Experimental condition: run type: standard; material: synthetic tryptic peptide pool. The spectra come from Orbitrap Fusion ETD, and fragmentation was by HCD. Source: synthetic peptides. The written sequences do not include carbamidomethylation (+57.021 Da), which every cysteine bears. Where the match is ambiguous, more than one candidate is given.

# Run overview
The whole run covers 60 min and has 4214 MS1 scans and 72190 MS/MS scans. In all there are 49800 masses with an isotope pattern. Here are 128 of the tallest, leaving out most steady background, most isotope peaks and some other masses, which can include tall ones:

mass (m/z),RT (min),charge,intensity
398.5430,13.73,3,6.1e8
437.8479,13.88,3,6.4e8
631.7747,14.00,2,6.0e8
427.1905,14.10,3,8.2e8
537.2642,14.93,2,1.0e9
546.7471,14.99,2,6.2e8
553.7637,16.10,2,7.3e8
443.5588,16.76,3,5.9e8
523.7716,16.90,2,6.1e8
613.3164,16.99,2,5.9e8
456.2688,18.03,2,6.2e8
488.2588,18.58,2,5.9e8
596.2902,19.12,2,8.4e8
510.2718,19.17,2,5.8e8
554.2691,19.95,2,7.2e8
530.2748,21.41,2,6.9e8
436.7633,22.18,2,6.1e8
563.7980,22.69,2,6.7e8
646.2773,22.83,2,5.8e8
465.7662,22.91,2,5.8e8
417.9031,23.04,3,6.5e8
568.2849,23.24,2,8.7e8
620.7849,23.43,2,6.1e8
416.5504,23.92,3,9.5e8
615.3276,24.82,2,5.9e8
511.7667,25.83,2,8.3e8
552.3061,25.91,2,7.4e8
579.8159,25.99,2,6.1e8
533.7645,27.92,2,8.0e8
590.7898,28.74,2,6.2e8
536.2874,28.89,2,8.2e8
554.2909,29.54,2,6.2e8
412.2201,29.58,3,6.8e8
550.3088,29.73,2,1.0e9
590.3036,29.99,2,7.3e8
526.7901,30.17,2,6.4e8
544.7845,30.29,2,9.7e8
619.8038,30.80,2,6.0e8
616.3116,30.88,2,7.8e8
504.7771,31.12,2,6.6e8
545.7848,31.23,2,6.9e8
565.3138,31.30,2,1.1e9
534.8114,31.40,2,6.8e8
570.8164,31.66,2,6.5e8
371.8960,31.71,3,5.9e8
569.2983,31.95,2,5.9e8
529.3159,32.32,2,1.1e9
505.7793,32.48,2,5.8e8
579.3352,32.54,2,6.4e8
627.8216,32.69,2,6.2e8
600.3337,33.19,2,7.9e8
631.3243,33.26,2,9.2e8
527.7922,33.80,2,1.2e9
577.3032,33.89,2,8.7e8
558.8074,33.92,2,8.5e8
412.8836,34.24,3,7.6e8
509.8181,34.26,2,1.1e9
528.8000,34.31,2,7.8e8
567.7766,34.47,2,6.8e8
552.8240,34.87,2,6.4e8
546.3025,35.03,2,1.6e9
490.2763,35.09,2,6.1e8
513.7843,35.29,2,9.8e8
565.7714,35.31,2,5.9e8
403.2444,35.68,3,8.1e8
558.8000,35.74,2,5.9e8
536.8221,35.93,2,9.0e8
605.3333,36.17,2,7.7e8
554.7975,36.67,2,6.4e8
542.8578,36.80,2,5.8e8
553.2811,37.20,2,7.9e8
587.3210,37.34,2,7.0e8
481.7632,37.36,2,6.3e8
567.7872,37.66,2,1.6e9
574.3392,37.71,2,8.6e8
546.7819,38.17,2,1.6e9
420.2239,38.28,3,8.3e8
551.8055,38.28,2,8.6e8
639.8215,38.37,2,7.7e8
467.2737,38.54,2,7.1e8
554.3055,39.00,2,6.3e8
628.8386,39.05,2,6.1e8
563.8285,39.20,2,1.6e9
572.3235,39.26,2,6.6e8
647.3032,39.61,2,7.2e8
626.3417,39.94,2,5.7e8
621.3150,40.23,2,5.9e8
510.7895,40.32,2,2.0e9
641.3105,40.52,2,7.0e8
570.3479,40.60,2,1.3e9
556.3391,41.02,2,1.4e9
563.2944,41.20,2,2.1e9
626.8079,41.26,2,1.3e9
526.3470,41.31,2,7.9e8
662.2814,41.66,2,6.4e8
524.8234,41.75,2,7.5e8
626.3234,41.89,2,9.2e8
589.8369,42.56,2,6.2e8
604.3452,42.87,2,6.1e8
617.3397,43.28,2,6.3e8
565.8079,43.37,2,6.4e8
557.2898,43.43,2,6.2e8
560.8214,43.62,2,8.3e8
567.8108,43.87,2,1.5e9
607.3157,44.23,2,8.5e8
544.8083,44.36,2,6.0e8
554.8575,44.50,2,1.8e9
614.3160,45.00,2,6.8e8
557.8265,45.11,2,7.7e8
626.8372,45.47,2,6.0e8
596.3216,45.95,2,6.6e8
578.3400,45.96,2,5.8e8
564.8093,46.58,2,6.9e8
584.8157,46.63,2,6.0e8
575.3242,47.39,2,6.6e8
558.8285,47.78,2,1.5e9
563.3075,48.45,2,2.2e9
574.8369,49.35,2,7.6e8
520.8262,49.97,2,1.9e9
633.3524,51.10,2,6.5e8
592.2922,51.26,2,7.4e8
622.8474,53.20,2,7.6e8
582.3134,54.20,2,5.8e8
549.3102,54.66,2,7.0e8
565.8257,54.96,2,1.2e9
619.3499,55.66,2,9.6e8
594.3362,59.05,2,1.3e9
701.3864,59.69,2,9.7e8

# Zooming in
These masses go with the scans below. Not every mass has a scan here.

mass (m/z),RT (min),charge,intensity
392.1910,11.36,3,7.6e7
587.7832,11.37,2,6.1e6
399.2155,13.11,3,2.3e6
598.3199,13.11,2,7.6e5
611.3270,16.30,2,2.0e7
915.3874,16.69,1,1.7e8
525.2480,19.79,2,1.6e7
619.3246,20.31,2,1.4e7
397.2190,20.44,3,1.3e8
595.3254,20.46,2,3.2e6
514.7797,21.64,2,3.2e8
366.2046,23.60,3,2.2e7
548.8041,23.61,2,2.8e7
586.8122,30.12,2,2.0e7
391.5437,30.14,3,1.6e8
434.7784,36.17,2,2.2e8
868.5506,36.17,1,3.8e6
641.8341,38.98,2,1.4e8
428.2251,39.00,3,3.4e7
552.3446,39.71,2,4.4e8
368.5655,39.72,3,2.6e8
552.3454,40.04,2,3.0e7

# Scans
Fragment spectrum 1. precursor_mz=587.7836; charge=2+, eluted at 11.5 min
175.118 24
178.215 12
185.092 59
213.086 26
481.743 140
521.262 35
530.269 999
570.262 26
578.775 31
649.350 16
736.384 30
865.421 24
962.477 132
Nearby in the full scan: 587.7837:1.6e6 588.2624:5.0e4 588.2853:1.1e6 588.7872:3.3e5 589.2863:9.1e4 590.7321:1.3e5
Potential peptides: {"DPPESHSLHR": "99%"}
Peak assignments: {"y1+ +R": 175.118, "y5+": 649.350, "y6+ +S": 736.384, "y7+ +E": 865.421, "y8+ +P": 962.477, "y8++": 481.743, "y9++ +P": 530.269, "b2+ +DP": 213.086, "y9-H2O++": 521.262, "a2+": 185.092, "parent-H2O++": 578.775}

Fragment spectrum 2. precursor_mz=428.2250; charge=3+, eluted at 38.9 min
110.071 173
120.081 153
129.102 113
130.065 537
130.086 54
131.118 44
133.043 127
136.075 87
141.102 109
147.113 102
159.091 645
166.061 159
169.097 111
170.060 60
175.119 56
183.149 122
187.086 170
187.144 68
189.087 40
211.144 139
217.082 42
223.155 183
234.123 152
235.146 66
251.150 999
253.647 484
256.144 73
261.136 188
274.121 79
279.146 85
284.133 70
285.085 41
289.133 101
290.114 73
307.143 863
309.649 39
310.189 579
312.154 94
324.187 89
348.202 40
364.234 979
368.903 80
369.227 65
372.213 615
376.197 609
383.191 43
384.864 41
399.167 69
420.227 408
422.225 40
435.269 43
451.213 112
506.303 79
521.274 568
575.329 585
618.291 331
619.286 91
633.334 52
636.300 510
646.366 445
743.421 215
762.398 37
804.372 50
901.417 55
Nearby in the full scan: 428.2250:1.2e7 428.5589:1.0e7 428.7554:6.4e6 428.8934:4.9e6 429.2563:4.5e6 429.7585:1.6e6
Potential peptides: {"IHIPWDTLCK": "99%"}
Peak assignments: {"y1+ +K": 147.113, "y2+ +C": 307.143, "y3+ +L": 420.227, "y4+ +T": 521.274, "y5+ +D": 636.300, "b2+ +IH": 251.150, "b3+ +I": 364.234, "b5++ +PW": 324.187, "b6+ +D": 762.398, "y1-H2O+": 129.102, "y1-NH3+": 130.086, "y2-H2O+": 289.133, "y2-NH3+": 290.114, "y5-H2O+": 618.291, "y5-H2O++": 309.649, "y6-H2O+": 804.372, "y7-H2O+": 901.417, "y7-H2O++": 451.213, "a2+": 223.155, "parent-H2O+++": 422.225, "int(IP-CO)": 183.149, "int(DT-CO)": 189.087, "int(IP)": 211.144, "int(DT)": 217.082, "int(LC)": 274.121, "int(HIP)": 348.202, "int(PWD)": 399.167, "imm(H)": 110.071, "imm(C(cam))": 133.043, "imm(W)": 159.091, "y5-H2O+ isotope": 619.286}

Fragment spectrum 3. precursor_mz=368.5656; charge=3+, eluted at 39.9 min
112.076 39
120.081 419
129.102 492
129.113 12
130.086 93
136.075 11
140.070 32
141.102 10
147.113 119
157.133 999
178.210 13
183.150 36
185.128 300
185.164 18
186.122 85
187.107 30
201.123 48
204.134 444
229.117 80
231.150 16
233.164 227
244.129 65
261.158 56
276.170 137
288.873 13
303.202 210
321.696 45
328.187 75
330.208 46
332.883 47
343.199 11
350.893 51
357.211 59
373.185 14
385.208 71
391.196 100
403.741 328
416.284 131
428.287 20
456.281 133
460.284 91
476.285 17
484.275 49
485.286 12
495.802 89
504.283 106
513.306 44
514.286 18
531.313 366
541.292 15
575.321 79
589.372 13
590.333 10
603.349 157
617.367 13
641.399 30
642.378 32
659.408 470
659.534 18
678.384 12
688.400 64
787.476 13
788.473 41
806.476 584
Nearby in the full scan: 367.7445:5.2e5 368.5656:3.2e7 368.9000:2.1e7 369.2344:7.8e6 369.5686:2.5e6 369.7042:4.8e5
Potential peptides: {"LAIFKDLVGK": "99%"}
Peak assignments: {"y1+ +K": 147.113, "y2+ +G": 204.134, "y3+ +V": 303.202, "y4+ +L": 416.284, "y5+ +D": 531.313, "y6+ +K": 659.408, "y6++": 330.208, "y7+ +F": 806.476, "y7++": 403.741, "y8++ +I": 460.284, "y9++ +A": 495.802, "b2+ +LA": 185.128, "b6+": 688.400, "y1-H2O+": 129.102, "y1-NH3+": 130.086, "y2-H2O+": 186.122, "y2-NH3+": 187.107, "y5-H2O+": 513.306, "y5-NH3+": 514.286, "y6-H2O+": 641.399, "y6-NH3+": 642.378, "y6-NH3++": 321.696, "a2+": 157.133, "int(DL-CO)": 201.123, "int(DL)": 229.117, "int(IF-CO)": 233.164, "int(KD)": 244.129, "int(IF)": 261.158, "int(FK)": 276.170, "int(DLV)": 328.187, "int(KDL)": 357.211, "int(DLVG)": 385.208, "int(FKD)": 391.196, "int(KDLV)": 456.281, "int(IFKD)": 504.283, "imm(F)": 120.081}

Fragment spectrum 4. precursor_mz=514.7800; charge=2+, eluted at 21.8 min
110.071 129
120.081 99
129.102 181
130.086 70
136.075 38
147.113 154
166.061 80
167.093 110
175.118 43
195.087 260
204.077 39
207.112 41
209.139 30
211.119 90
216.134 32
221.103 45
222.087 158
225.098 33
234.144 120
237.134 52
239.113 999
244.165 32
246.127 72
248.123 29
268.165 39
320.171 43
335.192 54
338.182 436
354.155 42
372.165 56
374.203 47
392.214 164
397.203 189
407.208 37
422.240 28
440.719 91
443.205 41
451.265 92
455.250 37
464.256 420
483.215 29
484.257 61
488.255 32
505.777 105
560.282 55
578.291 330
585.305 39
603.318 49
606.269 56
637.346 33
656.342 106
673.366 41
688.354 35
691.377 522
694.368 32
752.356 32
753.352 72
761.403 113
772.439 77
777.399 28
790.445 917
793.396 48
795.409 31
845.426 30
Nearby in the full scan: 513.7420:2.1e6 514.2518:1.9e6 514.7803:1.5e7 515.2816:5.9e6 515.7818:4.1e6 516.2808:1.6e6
Potential peptides: {"THVIWGTSK": "99%"}
Peak assignments: {"y1+ +K": 147.113, "y2+ +S": 234.144, "y3+ +T": 335.192, "y4+ +G": 392.214, "y5+ +W": 578.291, "y6+ +I": 691.377, "y7+ +V": 790.445, "y8++ +H": 464.256, "b2+ +TH": 239.113, "b3+ +V": 338.182, "b4+ +I": 451.265, "b5+ +W": 637.346, "b6+ +G": 694.368, "b7+ +T": 795.409, "y1-H2O+": 129.102, "y1-NH3+": 130.086, "y2-H2O+": 216.134, "y4-H2O+": 374.203, "y5-H2O+": 560.282, "y6-H2O+": 673.366, "y7-H2O+": 772.439, "y8-H2O++": 455.250, "b2-H2O+": 221.103, "b3-H2O+": 320.171, "b7-H2O+": 777.399, "a2+": 211.119, "parent-H2O++": 505.777, "int(HV-CO)": 209.139, "int(HV)": 237.134, "imm(H)": 110.071}

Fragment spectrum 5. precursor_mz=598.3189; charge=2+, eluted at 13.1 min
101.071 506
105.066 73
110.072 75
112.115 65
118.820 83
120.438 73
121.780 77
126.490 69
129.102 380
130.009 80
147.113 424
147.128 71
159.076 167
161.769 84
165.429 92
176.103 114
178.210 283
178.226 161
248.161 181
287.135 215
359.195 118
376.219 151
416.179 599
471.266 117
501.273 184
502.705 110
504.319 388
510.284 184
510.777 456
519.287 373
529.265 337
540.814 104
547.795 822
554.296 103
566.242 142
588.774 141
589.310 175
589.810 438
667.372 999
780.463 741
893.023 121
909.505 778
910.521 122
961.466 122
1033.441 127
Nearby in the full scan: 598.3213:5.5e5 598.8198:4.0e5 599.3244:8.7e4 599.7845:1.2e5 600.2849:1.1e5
Potential peptides: {"TGQEIYKQTK": "99%"}
Peak assignments: {"y1+ +K": 147.113, "y2+ +T": 248.161, "y3+ +Q": 376.219, "y4+ +K": 504.319, "y5+ +Y": 667.372, "y6+ +I": 780.463, "y7+ +E": 909.505, "y8++ +Q": 519.287, "y9++ +G": 547.795, "b2+ +TG": 159.076, "b3+ +Q": 287.135, "b4+ +E": 416.179, "b5+ +I": 529.265, "y1-H2O+": 129.102, "y3-NH3+": 359.195, "y8-H2O++": 510.284, "y8-NH3++": 510.777, "a5+": 501.273, "parent-H2O++": 589.310, "parent-NH3++": 589.810, "imm(Q)": 101.071, "y7+ isotope": 910.521}

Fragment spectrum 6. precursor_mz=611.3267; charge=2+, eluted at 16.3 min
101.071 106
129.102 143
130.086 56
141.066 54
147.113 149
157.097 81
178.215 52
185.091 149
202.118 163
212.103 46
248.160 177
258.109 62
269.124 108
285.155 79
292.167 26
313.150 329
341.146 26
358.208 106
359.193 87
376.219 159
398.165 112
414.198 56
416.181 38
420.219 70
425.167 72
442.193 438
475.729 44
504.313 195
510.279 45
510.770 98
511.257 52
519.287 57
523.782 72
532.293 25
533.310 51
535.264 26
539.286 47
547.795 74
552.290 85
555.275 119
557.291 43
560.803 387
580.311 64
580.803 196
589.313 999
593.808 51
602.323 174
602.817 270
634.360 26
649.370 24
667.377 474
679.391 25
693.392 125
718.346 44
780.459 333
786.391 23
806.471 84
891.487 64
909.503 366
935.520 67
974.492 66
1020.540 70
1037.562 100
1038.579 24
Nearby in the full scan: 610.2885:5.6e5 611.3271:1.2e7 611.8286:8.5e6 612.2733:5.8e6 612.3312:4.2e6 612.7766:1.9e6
Against scan 5, this peptide measures about 26.02 Da heavier. The peaks in common include scan 5's y2+, y3+, y4+, y5+, y6+, y7+, y8++ and y9++. Moved by the same mass: that scan's b2+ to 185.091, b3+ to 313.150, b4+ to 442.193, b5+ to 555.275.
Potential peptides: {"[Delta:H(2)C(2)]-TGQEIYKQTK": "85%"}
Peak assignments: {"y1+ +K": 147.113, "y2+ +T": 248.160, "y3+ +Q": 376.219, "y4+ +K": 504.313, "y5+ +Y": 667.377, "y6+ +I": 780.459, "y7+ +E": 909.503, "y8+ +Q": 1037.562, "y8++": 519.287, "y9++ +G": 547.795, "b2+ +[Delta:H(2)C(2)]-TG": 185.091, "b3+ +Q": 313.150, "b4+ +E": 442.193, "b5+ +I": 555.275, "b6+ +Y": 718.346, "b8+ +KQ": 974.492, "y1-H2O+": 129.102, "y1-NH3+": 130.086, "y3-H2O+": 358.208, "y3-NH3+": 359.193, "y5-H2O+": 649.370, "y7-H2O+": 891.487, "y8-NH3+": 1020.540, "y8-H2O++": 510.279, "y8-NH3++": 510.770, "y9-NH3++": 539.286, "b4-NH3+": 425.167, "a2+": 157.097, "a3+": 285.155, "a4+": 414.198, "parent-H2O++": 602.323, "parent-NH3++": 602.817, "int(QE)": 258.109, "int(YK)": 292.167, "int(YKQ)": 420.219, "int(IYKQ)": 533.310, "imm(Q)": 101.071, "y8+ isotope": 1038.579}

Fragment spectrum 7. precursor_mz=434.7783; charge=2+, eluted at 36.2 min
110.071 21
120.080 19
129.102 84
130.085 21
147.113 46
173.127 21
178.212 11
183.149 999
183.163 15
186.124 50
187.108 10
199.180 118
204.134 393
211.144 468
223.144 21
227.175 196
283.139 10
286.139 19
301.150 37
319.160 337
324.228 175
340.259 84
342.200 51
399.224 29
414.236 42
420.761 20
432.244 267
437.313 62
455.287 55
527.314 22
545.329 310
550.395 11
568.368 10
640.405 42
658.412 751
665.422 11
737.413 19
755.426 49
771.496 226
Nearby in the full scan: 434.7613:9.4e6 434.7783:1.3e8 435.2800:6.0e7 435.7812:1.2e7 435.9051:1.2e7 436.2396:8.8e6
Potential peptides: {"PIILIDGK": "98%"}
Peak assignments: {"y1+ +K": 147.113, "y2+ +G": 204.134, "y3+ +D": 319.160, "y4+ +I": 432.244, "y5+ +L": 545.329, "y6+ +I": 658.412, "y7+ +I": 771.496, "b2+ +PI": 211.144, "b3+ +I": 324.228, "b4+ +L": 437.313, "b5+ +I": 550.395, "b6+ +D": 665.422, "y1-H2O+": 129.102, "y1-NH3+": 130.085, "y2-H2O+": 186.124, "y2-NH3+": 187.108, "y3-H2O+": 301.150, "y4-H2O+": 414.236, "y5-H2O+": 527.314, "y6-H2O+": 640.405, "a2+": 183.149, "int(II-CO)": 199.180, "int(II)": 227.175, "int(IDG)": 286.139, "int(IIL)": 340.259, "int(LID)": 342.200, "int(LIDG)": 399.224, "int(ILID)": 455.287}

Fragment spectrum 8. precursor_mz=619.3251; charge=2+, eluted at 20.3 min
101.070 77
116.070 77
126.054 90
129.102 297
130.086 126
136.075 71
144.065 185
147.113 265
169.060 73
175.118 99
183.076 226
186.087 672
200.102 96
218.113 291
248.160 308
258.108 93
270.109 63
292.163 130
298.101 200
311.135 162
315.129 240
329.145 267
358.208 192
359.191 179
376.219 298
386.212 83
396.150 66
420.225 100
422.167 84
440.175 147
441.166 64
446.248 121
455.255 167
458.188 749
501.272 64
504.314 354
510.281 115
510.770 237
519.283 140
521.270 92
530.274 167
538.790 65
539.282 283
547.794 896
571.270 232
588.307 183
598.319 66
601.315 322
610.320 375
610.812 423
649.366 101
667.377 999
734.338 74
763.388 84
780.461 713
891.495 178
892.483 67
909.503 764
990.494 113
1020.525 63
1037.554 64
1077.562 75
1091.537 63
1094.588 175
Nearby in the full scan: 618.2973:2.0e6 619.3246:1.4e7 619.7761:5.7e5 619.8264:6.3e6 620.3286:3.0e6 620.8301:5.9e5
Relative to scan 5, the neutral mass is about 42.01 Da heavier. Recurring here: that scan's y2+, y3+, y4+, y5+, y6+, y7+, y8++ and y9++. Shifted by that mass: scan 5's b3+ to 329.145, b4+ to 458.188, b5+ to 571.270.
Potential peptides: {"[Acetyl]-TGQEIYKQTK": "90%"}
Peak assignments: {"y1+ +K": 147.113, "y2+ +T": 248.160, "y3+ +Q": 376.219, "y4+ +K": 504.314, "y5+ +Y": 667.377, "y6+ +I": 780.461, "y7+ +E": 909.503, "y7++": 455.255, "y8+ +Q": 1037.554, "y8++": 519.283, "y9+ +G": 1094.588, "y9++": 547.794, "b1+ +[Acetyl]-T": 144.065, "b3+ +GQ": 329.145, "b4+ +E": 458.188, "b5+ +I": 571.270, "b6+ +Y": 734.338, "b8+ +KQ": 990.494, "b9+ +T": 1091.537, "y1-H2O+": 129.102, "y1-NH3+": 130.086, "y3-H2O+": 358.208, "y3-NH3+": 359.191, "y5-H2O+": 649.366, "y7-H2O+": 891.495, "y7-NH3+": 892.483, "y7-H2O++": 446.248, "y8-H2O++": 510.281, "y8-NH3++": 510.770, "y9-NH3+": 1077.562, "y9-H2O++": 538.790, "y9-NH3++": 539.282, "b2-H2O+": 183.076, "b3-H2O+": 311.135, "b4-H2O+": 440.175, "b4-NH3+": 441.166, "a1+": 116.070, "parent-H2O++": 610.320, "parent-NH3++": 610.812, "int(GQ)": 186.087, "int(QE)": 258.108, "int(YK)": 292.163, "int(GQE)": 315.129, "int(YKQ)": 420.225, "int(YKQT)": 521.270, "imm(Q)": 101.070, "imm(Y)": 136.075}

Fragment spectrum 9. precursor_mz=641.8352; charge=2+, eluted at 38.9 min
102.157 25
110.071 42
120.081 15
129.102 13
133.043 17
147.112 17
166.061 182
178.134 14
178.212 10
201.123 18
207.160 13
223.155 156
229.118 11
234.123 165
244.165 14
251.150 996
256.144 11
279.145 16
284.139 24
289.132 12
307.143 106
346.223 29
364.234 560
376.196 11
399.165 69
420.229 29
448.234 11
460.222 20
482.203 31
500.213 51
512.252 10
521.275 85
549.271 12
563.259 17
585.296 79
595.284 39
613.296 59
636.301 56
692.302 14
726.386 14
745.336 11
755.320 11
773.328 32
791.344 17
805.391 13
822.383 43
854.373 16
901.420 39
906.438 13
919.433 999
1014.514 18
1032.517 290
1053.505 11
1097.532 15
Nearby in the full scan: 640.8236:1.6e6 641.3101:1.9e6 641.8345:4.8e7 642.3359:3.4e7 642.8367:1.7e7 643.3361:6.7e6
Same neutral mass as scan 2, at another charge and at about the same time. Shared peaks include scan 2's b2+, b3+, y1+, y2+, y3+, y4+ and y5+.
Potential peptides: {"IHIPWDTLCK": "99%"}
Peak assignments: {"y1+ +K": 147.112, "y2+ +C": 307.143, "y3+ +L": 420.229, "y4+ +T": 521.275, "y5+ +D": 636.301, "y6+ +W": 822.383, "y7+ +P": 919.433, "y7++": 460.222, "y8+ +I": 1032.517, "y9++ +H": 585.296, "b2+ +IH": 251.150, "b3+ +I": 364.234, "y1-H2O+": 129.102, "y2-H2O+": 289.132, "y7-H2O+": 901.420, "y8-H2O+": 1014.514, "b3-H2O+": 346.223, "a2+": 223.155, "int(PW-CO)": 256.144, "int(PW)": 284.139, "int(PWD)": 399.165, "int(PWDT)": 500.213, "int(IPWD)": 512.252, "int(PWDTL)": 613.296, "int(PWDTLC)": 773.328, "imm(H)": 110.071, "imm(C(cam))": 133.043}
Likely interfering peptide: EVFTLEDCLR (2+, m/z 641.31): b2+ 229.118, y3+ 448.234, y4+ 563.259, y5+ 692.302, y6+ 805.391, y7+ 906.438, y8+ 1053.505

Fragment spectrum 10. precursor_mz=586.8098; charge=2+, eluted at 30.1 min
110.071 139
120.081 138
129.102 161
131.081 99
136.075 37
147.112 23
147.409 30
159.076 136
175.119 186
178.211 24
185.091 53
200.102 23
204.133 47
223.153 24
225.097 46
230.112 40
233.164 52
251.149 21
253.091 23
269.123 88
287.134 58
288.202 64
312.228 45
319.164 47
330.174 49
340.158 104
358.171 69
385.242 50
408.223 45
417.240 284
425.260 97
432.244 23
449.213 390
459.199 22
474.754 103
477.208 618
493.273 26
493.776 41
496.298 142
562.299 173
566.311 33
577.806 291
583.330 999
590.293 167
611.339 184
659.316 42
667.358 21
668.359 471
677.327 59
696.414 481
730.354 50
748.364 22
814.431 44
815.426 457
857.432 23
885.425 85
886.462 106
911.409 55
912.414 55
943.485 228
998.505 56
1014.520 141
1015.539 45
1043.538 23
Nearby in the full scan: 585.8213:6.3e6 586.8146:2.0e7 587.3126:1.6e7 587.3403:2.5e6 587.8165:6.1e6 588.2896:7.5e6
Potential peptides: {"[Gln->pyro-Glu]-QLDHISAHLR": "99%"}
Peak assignments: {"y1+ +R": 175.119, "y2+ +L": 288.202, "y3+ +H": 425.260, "y4+ +A": 496.298, "y5+ +S": 583.330, "y6+ +I": 696.414, "y7++ +H": 417.240, "y8++ +D": 474.754, "b4+": 477.208, "b5+ +I": 590.293, "b6+ +S": 677.327, "b7+ +A": 748.364, "b8+ +H": 885.425, "b9+ +L": 998.505, "b4-H2O+": 459.199, "b5-NH3++": 287.134, "b6-H2O+": 659.316, "b7-H2O+": 730.354, "a4+": 449.213, "a5+": 562.299, "a8+": 857.432, "parent-H2O++": 577.806, "int(SA-CO)": 131.081, "int(SA)": 159.076, "int(HI-CO)": 223.153, "int(DH-CO)": 225.097, "int(HI)": 251.149, "int(DH)": 253.091, "imm(H)": 110.071}

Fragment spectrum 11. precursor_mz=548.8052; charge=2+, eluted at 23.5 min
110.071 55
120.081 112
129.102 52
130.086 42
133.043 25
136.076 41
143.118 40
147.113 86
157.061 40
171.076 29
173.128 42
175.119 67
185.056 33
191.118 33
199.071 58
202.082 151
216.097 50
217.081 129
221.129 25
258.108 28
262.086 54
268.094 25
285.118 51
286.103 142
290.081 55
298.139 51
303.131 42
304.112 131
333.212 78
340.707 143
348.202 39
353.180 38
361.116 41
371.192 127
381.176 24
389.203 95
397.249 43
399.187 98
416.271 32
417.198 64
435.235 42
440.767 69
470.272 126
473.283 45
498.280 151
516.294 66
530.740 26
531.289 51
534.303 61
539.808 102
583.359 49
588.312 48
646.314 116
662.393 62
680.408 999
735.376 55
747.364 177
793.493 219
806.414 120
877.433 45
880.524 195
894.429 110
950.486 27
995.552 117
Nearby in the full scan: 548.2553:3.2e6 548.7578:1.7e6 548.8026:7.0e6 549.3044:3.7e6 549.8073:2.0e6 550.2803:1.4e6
Potential peptides: {"TN[Deamidated]SLPLHSVK": "99%"}
Peak assignments: {"y1+ +K": 147.113, "y3+ +SV": 333.212, "y4+ +H": 470.272, "y5+ +L": 583.359, "y6+ +P": 680.408, "y6++": 340.707, "y7+ +L": 793.493, "y7++": 397.249, "y8+ +S": 880.524, "y8++": 440.767, "y9+ +N[Deamidated]": 995.552, "y9++": 498.280, "b2+ +TN[Deamidated]": 217.081, "b3+ +S": 304.112, "b4+ +L": 417.198, "b9+": 950.486, "y1-H2O+": 129.102, "y1-NH3+": 130.086, "y6-H2O+": 662.393, "b2-H2O+": 199.071, "b3-H2O+": 286.103, "b4-H2O+": 399.187, "b7-NH3+": 747.364, "a4+": 389.203, "int(PLH)": 348.202, "int(PLHS)": 435.235, "int(PLHSV)": 534.303, "imm(H)": 110.071}

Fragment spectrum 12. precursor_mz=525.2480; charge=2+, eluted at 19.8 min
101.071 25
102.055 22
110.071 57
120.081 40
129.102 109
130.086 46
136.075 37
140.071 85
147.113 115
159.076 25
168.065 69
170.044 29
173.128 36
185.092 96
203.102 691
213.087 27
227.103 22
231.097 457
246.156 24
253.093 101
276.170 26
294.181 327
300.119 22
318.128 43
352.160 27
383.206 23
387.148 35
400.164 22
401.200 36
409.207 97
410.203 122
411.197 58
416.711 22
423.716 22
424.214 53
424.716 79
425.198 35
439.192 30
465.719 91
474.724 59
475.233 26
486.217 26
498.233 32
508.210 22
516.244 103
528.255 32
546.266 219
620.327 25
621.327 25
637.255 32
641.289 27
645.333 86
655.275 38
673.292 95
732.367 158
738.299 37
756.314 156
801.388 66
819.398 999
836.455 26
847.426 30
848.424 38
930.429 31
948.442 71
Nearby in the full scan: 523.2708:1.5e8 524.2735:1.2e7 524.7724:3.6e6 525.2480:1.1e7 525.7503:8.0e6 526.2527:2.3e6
Potential peptides: {"TESSVHDFK": "99%"}
Peak assignments: {"y1+ +K": 147.113, "y2+ +F": 294.181, "y3+ +D": 409.207, "y4+ +H": 546.266, "y5+ +V": 645.333, "y6+ +S": 732.367, "y7+ +S": 819.398, "y7++": 410.203, "y8+ +E": 948.442, "y8++": 474.724, "b2+ +TE": 231.097, "b3+ +S": 318.128, "b6+ +SVH": 641.289, "b7+ +D": 756.314, "y1-H2O+": 129.102, "y1-NH3+": 130.086, "y2-H2O+": 276.170, "y4-H2O+": 528.255, "y7-H2O+": 801.388, "y7-H2O++": 401.200, "y8-H2O+": 930.429, "y8-H2O++": 465.719, "b2-H2O+": 213.087, "b3-H2O+": 300.119, "b4-H2O+": 387.148, "b5-H2O+": 486.217, "b7-H2O+": 738.299, "a2+": 203.102, "parent-H2O++": 516.244, "int(HD)": 253.093, "int(VHD)": 352.160, "int(HDF)": 400.164, "int(SSVH)": 411.197, "int(SVHD)": 439.192, "imm(E)": 102.055, "imm(H)": 110.071, "imm(F)": 120.081, "y8++ isotope": 475.233}

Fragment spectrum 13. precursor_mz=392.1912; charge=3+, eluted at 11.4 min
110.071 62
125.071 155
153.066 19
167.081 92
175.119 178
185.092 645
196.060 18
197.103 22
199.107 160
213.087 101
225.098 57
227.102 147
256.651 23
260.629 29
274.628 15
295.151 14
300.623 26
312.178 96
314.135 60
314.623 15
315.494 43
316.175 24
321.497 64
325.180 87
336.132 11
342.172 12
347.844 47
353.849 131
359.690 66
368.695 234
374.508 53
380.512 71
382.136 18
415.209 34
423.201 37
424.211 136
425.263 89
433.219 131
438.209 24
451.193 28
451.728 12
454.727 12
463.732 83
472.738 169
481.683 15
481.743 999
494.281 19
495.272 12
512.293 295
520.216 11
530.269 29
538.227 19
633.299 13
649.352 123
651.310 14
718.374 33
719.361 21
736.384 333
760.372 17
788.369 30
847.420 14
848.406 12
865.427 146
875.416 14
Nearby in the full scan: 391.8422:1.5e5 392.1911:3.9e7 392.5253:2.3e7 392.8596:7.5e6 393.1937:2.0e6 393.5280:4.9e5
The same neutral mass as scan 1, in a different charge state and at about the same time. The peaks in common include that scan's b2+, y1+, y5+, y6+, y7+, y8++ and y9++.
Potential peptides: {"DPPESHSLHR": "99%"}
Peak assignments: {"y1+ +R": 175.119, "y2+ +H": 312.178, "y3+ +L": 425.263, "y4+ +S": 512.293, "y4++": 256.651, "y5+ +H": 649.352, "y5++": 325.180, "y6+ +S": 736.384, "y6++": 368.695, "y7+ +E": 865.427, "y7++": 433.219, "y8++ +P": 481.743, "y8+++": 321.497, "y9++ +P": 530.269, "y9+++": 353.849, "b2+ +DP": 213.087, "y2-NH3+": 295.151, "y4-H2O+": 494.281, "y4-NH3+": 495.272, "y5-H2O++": 316.175, "y6-H2O+": 718.374, "y6-NH3+": 719.361, "y6-H2O++": 359.690, "y7-H2O+": 847.420, "y7-NH3+": 848.406, "y7-H2O++": 424.211, "y8-H2O++": 472.738, "a2+": 185.092, "int(SH-CO)": 197.103, "int(PE-CO)": 199.107, "int(SH)": 225.098, "int(PE)": 227.102, "int(PES)": 314.135, "int(PESH)": 451.193, "int(PESHS)": 538.227, "int(PESHSL)": 651.310, "imm(H)": 110.071}

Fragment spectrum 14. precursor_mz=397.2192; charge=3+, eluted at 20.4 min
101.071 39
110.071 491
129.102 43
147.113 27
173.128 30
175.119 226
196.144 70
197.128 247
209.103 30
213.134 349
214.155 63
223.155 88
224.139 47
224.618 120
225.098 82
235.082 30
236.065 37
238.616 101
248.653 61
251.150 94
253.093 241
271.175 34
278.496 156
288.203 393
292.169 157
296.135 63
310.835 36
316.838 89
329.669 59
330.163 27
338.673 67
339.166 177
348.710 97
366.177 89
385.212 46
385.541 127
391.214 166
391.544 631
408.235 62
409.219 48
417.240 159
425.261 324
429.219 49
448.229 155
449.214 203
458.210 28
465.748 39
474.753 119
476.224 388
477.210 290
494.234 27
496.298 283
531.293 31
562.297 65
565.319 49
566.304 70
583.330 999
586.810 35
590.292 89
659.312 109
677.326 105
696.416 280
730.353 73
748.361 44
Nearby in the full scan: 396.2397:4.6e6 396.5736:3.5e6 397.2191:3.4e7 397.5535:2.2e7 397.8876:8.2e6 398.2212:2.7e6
Relative to scan 10, this peptide measures about 17.03 Da heavier. Shared peaks include that scan's y1+, y2+, y3+, y4+, y5+, y6+, y7++ and y8++. Moved by the same mass: scan 10's b4+ to 494.234.
Potential peptides: {"QLDHISAHLR": "99%"}
Peak assignments: {"y1+ +R": 175.119, "y2+ +L": 288.203, "y3+ +H": 425.261, "y3++": 213.134, "y4+ +A": 496.298, "y4++": 248.653, "y5+ +S": 583.330, "y5++": 292.169, "y6+ +I": 696.416, "y6++": 348.710, "y7++ +H": 417.240, "y7+++": 278.496, "y8++ +D": 474.753, "y8+++": 316.838, "y9++ +L": 531.293, "b4+": 494.234, "y2-NH3+": 271.175, "y3-NH3+": 408.235, "y5-H2O+": 565.319, "y5-NH3+": 566.304, "y8-H2O++": 465.748, "b2-H2O+": 224.139, "b3-H2O+": 339.166, "b4-H2O+": 476.224, "b4-NH3+": 477.210, "b4-H2O++": 238.616, "b5-NH3+": 590.292, "b6-NH3+": 677.326, "b6-H2O++": 338.673, "b7-NH3+": 748.361, "a1+": 101.071, "a2+": 214.155, "parent-H2O+++": 391.214, "parent-NH3+++": 391.544, "int(AH)": 209.103, "int(HI-CO)": 223.155, "int(DH-CO)": 225.098, "int(HI)": 251.150, "int(DH)": 253.093, "int(SAH)": 296.135, "int(LDH)": 366.177, "int(HISA)": 409.219, "imm(H)": 110.071}

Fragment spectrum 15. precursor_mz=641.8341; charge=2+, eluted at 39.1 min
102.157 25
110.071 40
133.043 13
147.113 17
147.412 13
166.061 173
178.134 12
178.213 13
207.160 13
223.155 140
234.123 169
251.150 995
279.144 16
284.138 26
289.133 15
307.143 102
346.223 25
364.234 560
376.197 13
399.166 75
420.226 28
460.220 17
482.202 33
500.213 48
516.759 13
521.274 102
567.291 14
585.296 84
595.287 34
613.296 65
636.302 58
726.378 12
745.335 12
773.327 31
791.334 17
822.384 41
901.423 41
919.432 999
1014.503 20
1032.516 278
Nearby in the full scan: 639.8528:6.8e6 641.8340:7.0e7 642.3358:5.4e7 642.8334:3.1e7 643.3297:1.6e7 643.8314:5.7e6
Same neutral mass as scan 2, in a different charge state and at about the same time. Recurring here: that scan's b2+, b3+, y1+, y2+, y3+, y4+ and y5+.
Potential peptides: {"IHIPWDTLCK": "99%"}
Peak assignments: {"y1+ +K": 147.113, "y2+ +C": 307.143, "y3+ +L": 420.226, "y4+ +T": 521.274, "y5+ +D": 636.302, "y6+ +W": 822.384, "y7+ +P": 919.432, "y7++": 460.220, "y8+ +I": 1032.516, "y8++": 516.759, "y9++ +H": 585.296, "b2+ +IH": 251.150, "b3+ +I": 364.234, "y2-H2O+": 289.133, "y7-H2O+": 901.423, "y8-H2O+": 1014.503, "b3-H2O+": 346.223, "a2+": 223.155, "int(PW)": 284.138, "int(PWD)": 399.166, "int(PWDT)": 500.213, "int(PWDTL)": 613.296, "int(PWDTLC)": 773.327, "imm(H)": 110.071, "imm(C(cam))": 133.043}

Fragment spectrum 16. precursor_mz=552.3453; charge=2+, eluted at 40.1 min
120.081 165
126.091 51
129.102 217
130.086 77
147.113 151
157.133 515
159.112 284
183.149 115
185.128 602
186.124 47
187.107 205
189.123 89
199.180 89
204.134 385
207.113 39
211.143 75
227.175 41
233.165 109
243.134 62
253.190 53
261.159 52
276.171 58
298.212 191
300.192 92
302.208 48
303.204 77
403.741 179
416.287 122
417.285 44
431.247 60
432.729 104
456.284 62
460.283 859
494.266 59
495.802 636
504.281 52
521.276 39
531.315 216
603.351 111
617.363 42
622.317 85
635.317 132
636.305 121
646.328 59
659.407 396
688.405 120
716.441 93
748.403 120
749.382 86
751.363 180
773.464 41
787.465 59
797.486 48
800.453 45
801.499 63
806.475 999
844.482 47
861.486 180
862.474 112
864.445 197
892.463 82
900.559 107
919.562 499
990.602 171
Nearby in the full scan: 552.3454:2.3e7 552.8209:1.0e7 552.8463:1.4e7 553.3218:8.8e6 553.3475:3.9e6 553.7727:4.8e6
The same neutral mass as scan 3, in a different charge state and at about the same time. Recurring here: scan 3's y3+, y4+, y5+, y6+, y7+, y7++, y8++ and y9++.
Potential peptides: {"LAIFKDLVGK": "99%"}
Peak assignments: {"y1+ +K": 147.113, "y2+ +G": 204.134, "y3+ +V": 303.204, "y4+ +L": 416.287, "y5+ +D": 531.315, "y6+ +K": 659.407, "y7+ +F": 806.475, "y7++": 403.741, "y8+ +I": 919.562, "y8++": 460.283, "y9+ +A": 990.602, "y9++": 495.802, "b2+ +LA": 185.128, "b3+ +I": 298.212, "b6+ +FKD": 688.405, "b8+ +LV": 900.559, "y1-H2O+": 129.102, "y1-NH3+": 130.086, "y2-H2O+": 186.124, "y2-NH3+": 187.107, "a2+": 157.133, "int(IF-CO)": 233.165, "int(IF)": 261.159, "int(FK)": 276.171, "int(KDLV)": 456.284, "int(IFKD)": 504.281, "imm(F)": 120.081, "y4+ isotope": 417.285}

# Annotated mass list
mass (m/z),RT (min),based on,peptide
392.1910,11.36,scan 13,DPPESHSLHR
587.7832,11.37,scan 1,DPPESHSLHR
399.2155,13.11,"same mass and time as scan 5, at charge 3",TGQEIYKQTK
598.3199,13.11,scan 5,TGQEIYKQTK
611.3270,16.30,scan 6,[Delta:H(2)C(2)]-TGQEIYKQTK
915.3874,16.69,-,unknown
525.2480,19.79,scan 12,TESSVHDFK
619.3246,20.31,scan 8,[Acetyl]-TGQEIYKQTK
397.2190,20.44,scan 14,QLDHISAHLR
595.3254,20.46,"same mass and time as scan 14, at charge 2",QLDHISAHLR
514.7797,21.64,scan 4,THVIWGTSK
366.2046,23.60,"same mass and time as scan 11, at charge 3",TN[Deamidated]SLPLHSVK
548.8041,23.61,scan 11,TN[Deamidated]SLPLHSVK
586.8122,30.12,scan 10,[Gln->pyro-Glu]-QLDHISAHLR
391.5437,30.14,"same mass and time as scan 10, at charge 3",[Gln->pyro-Glu]-QLDHISAHLR
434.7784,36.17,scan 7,PIILIDGK
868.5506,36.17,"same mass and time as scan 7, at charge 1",PIILIDGK
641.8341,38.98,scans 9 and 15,IHIPWDTLCK
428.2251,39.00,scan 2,IHIPWDTLCK
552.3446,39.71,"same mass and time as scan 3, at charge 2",LAIFKDLVGK
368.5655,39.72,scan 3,LAIFKDLVGK
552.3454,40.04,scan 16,LAIFKDLVGK